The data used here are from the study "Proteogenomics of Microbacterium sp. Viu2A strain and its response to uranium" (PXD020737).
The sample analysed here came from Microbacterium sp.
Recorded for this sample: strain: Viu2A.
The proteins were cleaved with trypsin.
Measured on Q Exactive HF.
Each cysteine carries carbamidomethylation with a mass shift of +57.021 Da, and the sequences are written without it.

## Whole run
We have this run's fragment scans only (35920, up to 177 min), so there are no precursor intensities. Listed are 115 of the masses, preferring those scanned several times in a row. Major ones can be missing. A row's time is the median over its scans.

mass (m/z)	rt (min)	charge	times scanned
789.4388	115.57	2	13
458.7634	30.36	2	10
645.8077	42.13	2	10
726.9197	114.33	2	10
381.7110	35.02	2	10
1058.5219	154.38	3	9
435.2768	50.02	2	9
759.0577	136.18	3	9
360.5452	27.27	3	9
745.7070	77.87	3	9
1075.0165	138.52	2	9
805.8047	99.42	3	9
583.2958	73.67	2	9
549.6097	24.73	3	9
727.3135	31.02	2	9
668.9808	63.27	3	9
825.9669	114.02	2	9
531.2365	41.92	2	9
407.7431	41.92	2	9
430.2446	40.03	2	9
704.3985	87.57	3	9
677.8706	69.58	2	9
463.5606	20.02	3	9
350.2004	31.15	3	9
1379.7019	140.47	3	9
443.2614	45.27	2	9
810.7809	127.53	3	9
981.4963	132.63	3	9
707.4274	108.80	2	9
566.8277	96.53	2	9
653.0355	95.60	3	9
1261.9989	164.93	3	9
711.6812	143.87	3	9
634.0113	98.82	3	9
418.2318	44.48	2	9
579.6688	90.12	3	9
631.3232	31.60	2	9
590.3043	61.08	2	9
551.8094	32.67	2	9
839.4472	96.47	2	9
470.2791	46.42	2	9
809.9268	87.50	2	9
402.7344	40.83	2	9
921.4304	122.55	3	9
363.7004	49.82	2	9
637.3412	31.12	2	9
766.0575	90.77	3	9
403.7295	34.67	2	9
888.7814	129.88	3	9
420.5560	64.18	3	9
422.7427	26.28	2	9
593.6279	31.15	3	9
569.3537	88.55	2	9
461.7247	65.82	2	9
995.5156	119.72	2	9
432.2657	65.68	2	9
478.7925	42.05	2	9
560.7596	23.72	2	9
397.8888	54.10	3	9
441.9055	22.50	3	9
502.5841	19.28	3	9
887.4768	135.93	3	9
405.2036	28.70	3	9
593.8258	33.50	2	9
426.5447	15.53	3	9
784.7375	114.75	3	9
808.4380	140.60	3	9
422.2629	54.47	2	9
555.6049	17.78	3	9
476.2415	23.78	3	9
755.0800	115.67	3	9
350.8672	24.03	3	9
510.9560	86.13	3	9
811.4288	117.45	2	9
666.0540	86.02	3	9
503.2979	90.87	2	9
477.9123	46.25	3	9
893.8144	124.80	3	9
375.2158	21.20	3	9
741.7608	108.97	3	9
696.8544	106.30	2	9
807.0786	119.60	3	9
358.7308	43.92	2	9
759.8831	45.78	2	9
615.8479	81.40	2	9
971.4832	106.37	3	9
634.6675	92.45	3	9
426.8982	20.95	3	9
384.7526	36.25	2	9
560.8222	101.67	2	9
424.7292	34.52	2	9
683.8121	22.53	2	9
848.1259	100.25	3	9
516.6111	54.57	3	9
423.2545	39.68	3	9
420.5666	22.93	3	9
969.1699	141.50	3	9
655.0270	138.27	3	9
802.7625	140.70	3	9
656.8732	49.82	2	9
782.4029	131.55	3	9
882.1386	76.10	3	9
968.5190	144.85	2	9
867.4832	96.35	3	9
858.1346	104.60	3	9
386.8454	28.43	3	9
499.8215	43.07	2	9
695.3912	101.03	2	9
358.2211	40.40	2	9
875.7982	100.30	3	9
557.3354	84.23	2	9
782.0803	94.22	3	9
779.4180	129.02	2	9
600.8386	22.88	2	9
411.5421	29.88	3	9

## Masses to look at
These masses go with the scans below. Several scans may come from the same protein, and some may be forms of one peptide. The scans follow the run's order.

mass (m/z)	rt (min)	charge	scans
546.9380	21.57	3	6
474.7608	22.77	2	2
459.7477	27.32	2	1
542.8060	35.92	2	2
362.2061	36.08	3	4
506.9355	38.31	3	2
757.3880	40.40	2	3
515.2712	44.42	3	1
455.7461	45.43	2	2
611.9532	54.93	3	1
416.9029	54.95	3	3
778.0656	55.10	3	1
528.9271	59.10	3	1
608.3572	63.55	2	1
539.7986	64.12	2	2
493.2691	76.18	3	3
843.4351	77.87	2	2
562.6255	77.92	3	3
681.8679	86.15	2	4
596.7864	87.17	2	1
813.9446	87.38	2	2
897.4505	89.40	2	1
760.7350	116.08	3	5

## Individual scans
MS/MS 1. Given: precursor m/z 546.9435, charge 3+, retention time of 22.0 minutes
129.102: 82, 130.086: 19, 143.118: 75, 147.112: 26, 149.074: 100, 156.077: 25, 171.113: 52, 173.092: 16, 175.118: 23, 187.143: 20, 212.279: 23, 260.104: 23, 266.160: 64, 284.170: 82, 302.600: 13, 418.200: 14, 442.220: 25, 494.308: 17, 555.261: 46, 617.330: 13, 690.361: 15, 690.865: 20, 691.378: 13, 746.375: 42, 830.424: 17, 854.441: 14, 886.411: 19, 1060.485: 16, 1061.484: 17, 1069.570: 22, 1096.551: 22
First choice: MQNTQRPSAMPIHK - 0.90
Source protein: 2-isopropylmalate synthase (leuA, A0AAJ5VDW3, Microbacterium maritypicum)
Assigned peaks:
y1 +K	147.112
y2 +H	284.170
y4 +PI	494.308
y12^2	690.361
b2 +MQ	260.104
y1-H2O	129.102
y1-NH3	130.086
y2-H2O	266.160
y12^2 M+1	690.865

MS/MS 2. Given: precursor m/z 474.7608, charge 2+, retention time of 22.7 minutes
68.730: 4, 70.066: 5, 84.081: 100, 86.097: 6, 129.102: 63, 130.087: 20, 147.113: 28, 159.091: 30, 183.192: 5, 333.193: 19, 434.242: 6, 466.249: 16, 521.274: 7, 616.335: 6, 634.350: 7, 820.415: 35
First choice: KGEISTWK - 0.99
Source protein: 2-methylcitrate dehydratase (PWF71_15145, A0AAJ5VAD7, Microbacterium maritypicum)
Assigned peaks:
y1 +K	147.113
y2 +W	333.193
y3 +T	434.242
y4 +S	521.274
y5 +I	634.350
y7 +GE	820.415
b6	616.335
y1-H2O	129.102
y1-NH3	130.087
prec-NH3^2	466.249
K-NH3 immonium	84.081
L/I immonium	86.097
W immonium	159.091

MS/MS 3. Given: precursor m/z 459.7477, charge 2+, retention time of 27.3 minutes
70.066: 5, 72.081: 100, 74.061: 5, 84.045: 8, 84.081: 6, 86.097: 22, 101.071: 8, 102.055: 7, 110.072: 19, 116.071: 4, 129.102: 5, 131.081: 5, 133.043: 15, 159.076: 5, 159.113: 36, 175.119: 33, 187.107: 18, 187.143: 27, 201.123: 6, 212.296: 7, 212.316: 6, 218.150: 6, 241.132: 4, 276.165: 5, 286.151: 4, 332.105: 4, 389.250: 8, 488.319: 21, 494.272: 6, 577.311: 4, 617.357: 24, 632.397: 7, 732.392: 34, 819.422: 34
First choice: VSDEVITR - 0.99
Source protein: Methionine adenosyltransferase (metK, A0ACD4BAM5, Microbacterium maritypicum)
Assigned peaks:
y1 +R	175.119
y2 +T	276.165
y3 +I	389.250
y4 +V	488.319
y5 +E	617.357
y6 +D	732.392
y7 +S	819.422
b2 +VS	187.107
a2	159.113
V immonium	72.081
T immonium	74.061
E-H2O immonium	84.045
L/I immonium	86.097
E immonium	102.055

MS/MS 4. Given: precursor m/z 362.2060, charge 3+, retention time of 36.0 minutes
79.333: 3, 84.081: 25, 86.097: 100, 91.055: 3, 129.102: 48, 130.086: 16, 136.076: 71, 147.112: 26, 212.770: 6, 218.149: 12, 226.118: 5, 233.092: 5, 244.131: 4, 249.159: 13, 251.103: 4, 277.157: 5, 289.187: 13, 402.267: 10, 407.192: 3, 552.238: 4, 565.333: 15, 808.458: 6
First choice: IYDKYLAAK - 0.99
Source protein: Basic amino acid ABC transporter substrate-binding protein (F6W70_13265, A0AAD3X2S9, Microbacterium maritypicum)
Assigned peaks:
y1 +K	147.112
y2 +A	218.149
y3 +A	289.187
y4 +L	402.267
y5 +Y	565.333
y7 +DK	808.458
b2 +IY	277.157
y1-H2O	129.102
y1-NH3	130.086
a2	249.159
int(DK)	244.131
int(YDK)	407.192
K-NH3 immonium	84.081
L/I immonium	86.097
Y immonium	136.076

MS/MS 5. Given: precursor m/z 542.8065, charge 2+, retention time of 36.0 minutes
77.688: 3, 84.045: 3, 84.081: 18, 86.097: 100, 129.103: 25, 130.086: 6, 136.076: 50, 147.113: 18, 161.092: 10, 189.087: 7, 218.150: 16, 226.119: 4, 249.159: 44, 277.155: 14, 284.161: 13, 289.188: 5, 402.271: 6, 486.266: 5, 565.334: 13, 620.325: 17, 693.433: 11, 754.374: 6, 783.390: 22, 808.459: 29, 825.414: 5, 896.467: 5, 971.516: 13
Same neutral mass as scan 4, in a different charge state and at about the same time. Recurring here: that scan's b2, y1, y2, y3, y4, y5 and y7.
First choice: IYDKYLAAK - 0.99
Source protein: Basic amino acid ABC transporter substrate-binding protein (F6W70_13265, A0AAD3X2S9, Microbacterium maritypicum)
Assigned peaks:
y1 +K	147.113
y2 +A	218.150
y3 +A	289.188
y4 +L	402.271
y5 +Y	565.334
y6 +K	693.433
y7 +D	808.459
y8 +Y	971.516
y8^2	486.266
b2 +IY	277.155
y1-H2O	129.103
y1-NH3	130.086
a2	249.159
K-NH3 immonium	84.081
L/I immonium	86.097
Y immonium	136.076

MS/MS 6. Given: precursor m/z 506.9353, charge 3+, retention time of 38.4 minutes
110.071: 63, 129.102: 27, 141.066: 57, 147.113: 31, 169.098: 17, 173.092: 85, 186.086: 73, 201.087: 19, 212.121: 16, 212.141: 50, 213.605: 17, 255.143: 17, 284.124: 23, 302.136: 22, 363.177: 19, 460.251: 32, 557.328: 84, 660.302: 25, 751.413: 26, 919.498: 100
First choice: GGAETALPAGHPAELK - 0.90
Source protein: FHA domain-containing protein (F6W70_12150, A0AAD3X102, Microbacterium maritypicum)
Assigned peaks:
y1 +K	147.113
y5	557.328
y7 +GH	751.413
y9 +PA	919.498
y9^2	460.251
b3 +GGA	186.086
y1-H2O	129.102
int(PA)	169.098
int(TA)	173.092
int(AE)	201.087
int(AET-H2O)	284.124
int(AET)	302.136
int(PAGH)	363.177
H immonium	110.071

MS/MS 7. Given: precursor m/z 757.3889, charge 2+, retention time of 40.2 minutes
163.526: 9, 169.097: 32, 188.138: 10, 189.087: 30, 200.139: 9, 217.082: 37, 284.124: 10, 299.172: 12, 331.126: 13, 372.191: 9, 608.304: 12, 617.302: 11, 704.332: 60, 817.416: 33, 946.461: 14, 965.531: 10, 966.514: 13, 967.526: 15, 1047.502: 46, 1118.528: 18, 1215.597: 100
First choice: LGQPATELSGGEAQR - 0.90
Source protein: UvrABC system protein A (uvrA2, A0A4Y4BAW1, Microbacterium maritypicum)
Assigned peaks:
y6	617.302
y7 +S	704.332
y8 +L	817.416
y9 +E	946.461
y10 +T	1047.502
y11 +A	1118.528
y12 +P	1215.597
y12^2	608.304
b3 +LGQ	299.172
int(PA)	169.097
int(SGGE)	331.126

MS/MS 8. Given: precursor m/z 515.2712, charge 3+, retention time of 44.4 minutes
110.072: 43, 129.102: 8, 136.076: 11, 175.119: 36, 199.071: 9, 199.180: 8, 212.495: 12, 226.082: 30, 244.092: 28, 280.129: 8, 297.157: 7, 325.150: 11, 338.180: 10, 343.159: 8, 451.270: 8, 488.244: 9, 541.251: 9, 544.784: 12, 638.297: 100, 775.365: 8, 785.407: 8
First choice: ENVILSLHPHNDR - 0.99
Source protein: 2-isopropylmalate synthase (leuA, A0AAJ5VDW3, Microbacterium maritypicum)
Assigned peaks:
y1 +R	175.119
y4 +HND	541.251
y5 +P	638.297
y6 +H	775.365
y8^2 +SL	488.244
y9^2 +L	544.784
b2 +EN	244.092
b3 +V	343.159
b2-H2O	226.082
b3-H2O	325.150
int(SLH)	338.180
int(LSLH)	451.270
H immonium	110.072

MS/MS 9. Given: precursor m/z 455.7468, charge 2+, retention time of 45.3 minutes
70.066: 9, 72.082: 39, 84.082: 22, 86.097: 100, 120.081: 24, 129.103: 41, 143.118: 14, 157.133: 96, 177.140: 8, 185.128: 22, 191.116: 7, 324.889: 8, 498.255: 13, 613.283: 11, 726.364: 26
First choice: AILDSYTK - 0.90
Source protein: 2-methylcitrate dehydratase (PWF71_15145, A0AAJ5VAD7, Microbacterium maritypicum)
Assigned peaks:
y4	498.255
y5 +D	613.283
y6 +L	726.364
b2 +AI	185.128
y1-H2O	129.103
a2	157.133
K-NH3 immonium	84.082
L/I immonium	86.097

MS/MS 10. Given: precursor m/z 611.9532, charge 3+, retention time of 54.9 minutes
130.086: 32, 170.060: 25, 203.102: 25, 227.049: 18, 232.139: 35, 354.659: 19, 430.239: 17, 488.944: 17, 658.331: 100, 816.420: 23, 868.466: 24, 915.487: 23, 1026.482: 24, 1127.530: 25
First choice: TTEDIFTGSSHPMPTGR - 0.90
Source protein: Acyl-CoA thioesterase 2 (F6W70_07915, A0AAD3X4U4, Microbacterium maritypicum)
Assigned peaks:
y2 +GR	232.139
y4 +PT	430.239
y6 +PM	658.331
y10	1026.482
y11 +T	1127.530
b2 +TT	203.102

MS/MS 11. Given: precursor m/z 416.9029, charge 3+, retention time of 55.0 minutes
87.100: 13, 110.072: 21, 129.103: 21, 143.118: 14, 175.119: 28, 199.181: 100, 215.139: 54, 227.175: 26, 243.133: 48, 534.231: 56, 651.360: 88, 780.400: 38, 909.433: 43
First choice: ILLEEPLHER - 0.99
Source protein: BLUF domain-containing protein (PWF71_14635, A0AAJ5VA76, Microbacterium maritypicum)
Assigned peaks:
y1 +R	175.119
y5	651.360
y6 +E	780.400
y7 +E	909.433
b2 +IL	227.175
a2	199.181
int(LE-CO)	215.139
int(LE)	243.133
H immonium	110.072

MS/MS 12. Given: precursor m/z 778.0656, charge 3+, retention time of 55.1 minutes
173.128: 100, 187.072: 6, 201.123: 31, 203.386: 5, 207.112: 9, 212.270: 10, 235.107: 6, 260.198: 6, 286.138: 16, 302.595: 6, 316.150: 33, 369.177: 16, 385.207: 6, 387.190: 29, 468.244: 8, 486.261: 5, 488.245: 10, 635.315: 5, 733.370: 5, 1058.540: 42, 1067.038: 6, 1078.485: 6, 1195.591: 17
First choice: TVDAVVVSTQHHPDISQEELK - 0.90
Source protein: Methionine adenosyltransferase (metK, A0ACD4BAM5, Microbacterium maritypicum)
Assigned peaks:
y2 +LK	260.198
y6	733.370
y9 +PDI	1058.540
y10 +H	1195.591
b2 +TV	201.123
b3 +D	316.150
b4 +A	387.190
b5 +V	486.261
b4-H2O	369.177
b5-H2O	468.244
a2	173.128
int(DA)	187.072
int(VDA)	286.138
int(VDAV)	385.207

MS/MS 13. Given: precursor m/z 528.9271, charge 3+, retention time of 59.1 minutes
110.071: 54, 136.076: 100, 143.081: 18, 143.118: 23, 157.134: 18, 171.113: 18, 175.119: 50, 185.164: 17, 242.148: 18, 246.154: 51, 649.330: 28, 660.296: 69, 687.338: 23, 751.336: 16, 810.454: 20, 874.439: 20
First choice: HVDSPLYLPSDDAR - 0.90
Source protein: Acyl-CoA thioesterase 2 (F6W70_07915, A0AAD3X4U4, Microbacterium maritypicum)
Assigned peaks:
y1 +R	175.119
y2 +A	246.154
y6	660.296
b6	649.330
H immonium	110.071
Y immonium	136.076

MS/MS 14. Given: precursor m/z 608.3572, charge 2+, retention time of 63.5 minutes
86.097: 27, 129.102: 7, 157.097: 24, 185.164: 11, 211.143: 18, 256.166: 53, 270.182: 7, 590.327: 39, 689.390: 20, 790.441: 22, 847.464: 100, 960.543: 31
First choice: VGVIGTVGTIGSR - 0.99
Source protein: Glutamate racemase (murI, A0ACD4BA24, Microbacterium maritypicum)
Assigned peaks:
y6	590.327
y7 +V	689.390
y8 +T	790.441
y9 +G	847.464
y10 +I	960.543
b2 +VG	157.097
b3 +V	256.166
a2	129.102
int(GVI)	270.182
L/I immonium	86.097

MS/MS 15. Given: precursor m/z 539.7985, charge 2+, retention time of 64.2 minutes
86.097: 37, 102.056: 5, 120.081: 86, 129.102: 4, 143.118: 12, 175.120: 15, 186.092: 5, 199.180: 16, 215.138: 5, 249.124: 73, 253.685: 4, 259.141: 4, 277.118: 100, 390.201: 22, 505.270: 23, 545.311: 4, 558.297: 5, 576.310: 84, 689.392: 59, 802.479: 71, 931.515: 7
First choice: FELLATQTR - 0.99
Source protein: 2-isopropylmalate synthase (leuA, A0AAJ5VDW3, Microbacterium maritypicum)
Assigned peaks:
y1 +R	175.120
y4 +TQT	505.270
y5 +A	576.310
y6 +L	689.392
y7 +L	802.479
y8 +E	931.515
b2 +FE	277.118
b3 +L	390.201
y2-NH3	259.141
y5-H2O	558.297
a2	249.124
L/I immonium	86.097
E immonium	102.056
F immonium	120.081

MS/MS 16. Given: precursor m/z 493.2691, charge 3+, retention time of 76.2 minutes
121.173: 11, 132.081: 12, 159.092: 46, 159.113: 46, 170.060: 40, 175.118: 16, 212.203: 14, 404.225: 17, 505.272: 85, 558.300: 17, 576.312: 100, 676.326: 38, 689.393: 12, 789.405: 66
Relative to scan 15, this peptide measures about 399.20 Da heavier. Recurring here: that scan's y1, y4, y5 and y6. Moved by the same mass: scan 15's b2 to 676.326 (b5 here), b3 to 789.405 (b6 here).
First choice: WGRFELLATQTR - 0.99
Source protein: 2-isopropylmalate synthase (leuA, A0AAJ5VDW3, Microbacterium maritypicum)
Assigned peaks:
y1 +R	175.118
y3 +QT	404.225
y4 +T	505.272
y5 +A	576.312
y6 +L	689.393
b5	676.326
b6 +L	789.405
y5-H2O	558.300
W immonium	159.092

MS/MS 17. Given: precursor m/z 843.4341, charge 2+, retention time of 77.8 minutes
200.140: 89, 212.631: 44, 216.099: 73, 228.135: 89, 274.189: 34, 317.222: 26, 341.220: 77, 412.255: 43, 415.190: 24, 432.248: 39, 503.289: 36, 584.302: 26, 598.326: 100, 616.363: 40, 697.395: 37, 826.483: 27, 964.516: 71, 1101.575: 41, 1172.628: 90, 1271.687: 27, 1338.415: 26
First choice: NTAQVAHLESFLAER - 0.90
Source protein: Adenylate kinase (adk, A0A4Y4B4T9, Microbacterium maritypicum)
Assigned peaks:
y8	964.516
y9 +H	1101.575
y10 +A	1172.628
y11 +V	1271.687
b2 +NT	216.099
b4 +AQ	415.190

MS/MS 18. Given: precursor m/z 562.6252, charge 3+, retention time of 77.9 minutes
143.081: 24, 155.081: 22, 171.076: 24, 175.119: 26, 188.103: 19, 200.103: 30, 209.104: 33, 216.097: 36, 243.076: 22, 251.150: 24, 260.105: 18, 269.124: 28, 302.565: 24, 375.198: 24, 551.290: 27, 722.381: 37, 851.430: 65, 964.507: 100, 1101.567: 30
The same neutral mass as scan 17, in a different charge state and at about the same time. The peaks in common include that scan's b2, y8 and y9.
First choice: NTAQVAHLESFLAER - 0.99
Source protein: Adenylate kinase (adk, A0A4Y4B4T9, Microbacterium maritypicum)
Assigned peaks:
y1 +R	175.119
y3 +AE	375.198
y3^2	188.103
y6 +SFL	722.381
y7 +E	851.430
y8 +L	964.507
y9 +H	1101.567
y9^2	551.290
b2 +NT	216.097
b3-H2O	269.124
int(AQ)	200.103
int(AH)	209.104
int(HL)	251.150

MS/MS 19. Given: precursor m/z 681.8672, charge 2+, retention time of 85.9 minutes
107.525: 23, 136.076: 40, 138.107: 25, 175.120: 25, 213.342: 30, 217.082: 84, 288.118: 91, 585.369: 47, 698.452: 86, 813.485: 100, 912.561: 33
First choice: TDAYVDIPTIVR - 0.99
Source protein: Methionine adenosyltransferase (metK, A0ACD4BAM5, Microbacterium maritypicum)
Assigned peaks:
y1 +R	175.120
y5	585.369
y6 +I	698.452
y7 +D	813.485
y8 +V	912.561
b2 +TD	217.082
b3 +A	288.118
Y immonium	136.076

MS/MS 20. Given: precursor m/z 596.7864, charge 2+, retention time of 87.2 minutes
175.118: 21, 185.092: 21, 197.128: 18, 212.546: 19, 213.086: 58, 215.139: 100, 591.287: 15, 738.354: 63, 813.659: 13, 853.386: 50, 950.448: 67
First choice: ELPDFTWER - 0.99
Source protein: Methionine adenosyltransferase (metK, A0ACD4BAM5, Microbacterium maritypicum)
Assigned peaks:
y1 +R	175.118
y4 +TWE	591.287
y5 +F	738.354
y6 +D	853.386
a2	215.139
int(PD-CO)	185.092
int(PD)	213.086

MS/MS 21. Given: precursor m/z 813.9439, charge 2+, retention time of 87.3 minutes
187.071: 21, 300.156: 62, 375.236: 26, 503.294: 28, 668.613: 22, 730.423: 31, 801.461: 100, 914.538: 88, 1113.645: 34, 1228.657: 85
First choice: LGEVDAQIAQVGASLR - 0.99
Source protein: Aldose 1-epimerase family protein (PWF71_02555, A0AAJ5VC82, Microbacterium maritypicum)
Assigned peaks:
y3 +SLR	375.236
y5 +GA	503.294
y7 +QV	730.423
y8 +A	801.461
y9 +I	914.538
y11 +AQ	1113.645
b3 +LGE	300.156
int(GE)	187.071

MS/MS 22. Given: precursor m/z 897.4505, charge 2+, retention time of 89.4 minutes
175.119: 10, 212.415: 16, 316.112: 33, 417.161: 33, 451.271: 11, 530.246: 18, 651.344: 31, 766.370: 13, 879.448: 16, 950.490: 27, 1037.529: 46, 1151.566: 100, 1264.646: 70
First choice: ITDEAINSAIDAEYLR - 0.99
Source protein: DUF2255 family protein (F6W70_10525, A0AAD3X5R1, Microbacterium maritypicum)
Assigned peaks:
y1 +R	175.119
y3 +YL	451.271
y5 +AE	651.344
y6 +D	766.370
y7 +I	879.448
y8 +A	950.490
y9 +S	1037.529
y10 +N	1151.566
y11 +I	1264.646
b5	530.246
int(DEA)	316.112
int(TDEA)	417.161

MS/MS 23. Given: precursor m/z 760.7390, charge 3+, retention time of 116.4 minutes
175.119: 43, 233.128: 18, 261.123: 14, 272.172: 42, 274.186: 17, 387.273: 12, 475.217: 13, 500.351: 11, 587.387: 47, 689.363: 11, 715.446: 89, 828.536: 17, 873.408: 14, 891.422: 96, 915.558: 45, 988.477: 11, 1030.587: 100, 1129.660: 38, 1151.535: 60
First choice: KANLDFSDPYVDSLQSLLVR - 0.90
Source protein: Basic amino acid ABC transporter substrate-binding protein (F6W70_13265, A0AAD3X2S9, Microbacterium maritypicum)
Assigned peaks:
y1 +R	175.119
y2 +V	274.186
y3 +L	387.273
y4 +L	500.351
y5 +S	587.387
y6 +Q	715.446
y7 +L	828.536
y8 +S	915.558
y9 +D	1030.587
y10 +V	1129.660
b6	689.363
b8 +SD	891.422
b9 +P	988.477
b10 +Y	1151.535
b8-H2O	873.408
int(PY-CO)	233.128
int(PY)	261.123
int(DPYV)	475.217

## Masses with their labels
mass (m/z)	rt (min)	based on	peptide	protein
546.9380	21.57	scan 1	MQNTQRPSAMPIHK	leuA
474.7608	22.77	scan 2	KGEISTWK	2-methylcitrate dehydratase (A0AAJ5VAD7)
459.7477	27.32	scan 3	VSDEVITR	metK
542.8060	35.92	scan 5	IYDKYLAAK	Basic amino acid ABC transporter substrate-binding protein (A0AAD3X2S9)
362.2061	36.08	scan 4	IYDKYLAAK	Basic amino acid ABC transporter substrate-binding protein (A0AAD3X2S9)
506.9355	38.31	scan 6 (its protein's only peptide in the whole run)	GGAETALPAGHPAELK	FHA domain-containing protein (A0AAD3X102) (rests on one peptide)
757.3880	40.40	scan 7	LGQPATELSGGEAQR	uvrA2
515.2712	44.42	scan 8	ENVILSLHPHNDR	leuA
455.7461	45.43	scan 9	AILDSYTK	2-methylcitrate dehydratase (A0AAJ5VAD7)
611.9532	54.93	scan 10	TTEDIFTGSSHPMPTGR	Acyl-CoA thioesterase 2 (A0AAD3X4U4)
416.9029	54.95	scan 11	ILLEEPLHER	BLUF domain-containing protein (A0AAJ5VA76)
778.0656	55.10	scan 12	TVDAVVVSTQHHPDISQEELK	metK
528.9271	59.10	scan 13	HVDSPLYLPSDDAR	Acyl-CoA thioesterase 2 (A0AAD3X4U4)
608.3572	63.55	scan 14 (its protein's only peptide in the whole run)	VGVIGTVGTIGSR	murI (rests on one peptide)
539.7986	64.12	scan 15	FELLATQTR	leuA
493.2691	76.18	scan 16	WGRFELLATQTR	leuA
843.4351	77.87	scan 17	NTAQVAHLESFLAER	adk
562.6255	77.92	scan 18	NTAQVAHLESFLAER	adk
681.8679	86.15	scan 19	TDAYVDIPTIVR	metK
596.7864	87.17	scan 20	ELPDFTWER	metK
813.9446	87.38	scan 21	LGEVDAQIAQVGASLR	Aldose 1-epimerase family protein (A0AAJ5VC82)
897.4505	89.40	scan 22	ITDEAINSAIDAEYLR	DUF2255 family protein (A0AAD3X5R1)
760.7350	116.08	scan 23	KANLDFSDPYVDSLQSLLVR	Basic amino acid ABC transporter substrate-binding protein (A0AAD3X2S9)

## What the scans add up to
- Scans 1, 8, 15 and 16: 4 peptides of 2-isopropylmalate synthase (leuA, A0AAJ5VDW3, Microbacterium maritypicum). These scans cover residues 1-14, 246-258 and 463-474 of its 584 residues.
- Scans 2 and 9: 2 peptides of 2-methylcitrate dehydratase (PWF71_15145, A0AAJ5VAD7, Microbacterium maritypicum). These scans cover residues 214-221 and 281-288 of its 508 residues.
- Scans 3, 12, 19 and 20: 4 peptides of Methionine adenosyltransferase (metK, A0ACD4BAM5, Microbacterium maritypicum). These scans cover residues 60-71, 191-211, 333-340 and 376-384 of its 397 residues.
- Scans 4, 5 and 23: 2 peptides of Basic amino acid ABC transporter substrate-binding protein (F6W70_13265, A0AAD3X2S9, Microbacterium maritypicum). These scans cover residues 126-145 and 264-272 of its 272 residues.
- Scans 10 and 13: 2 peptides of Acyl-CoA thioesterase 2 (F6W70_07915, A0AAD3X4U4, Microbacterium maritypicum). These scans cover residues 27-43 and 168-181 of its 296 residues.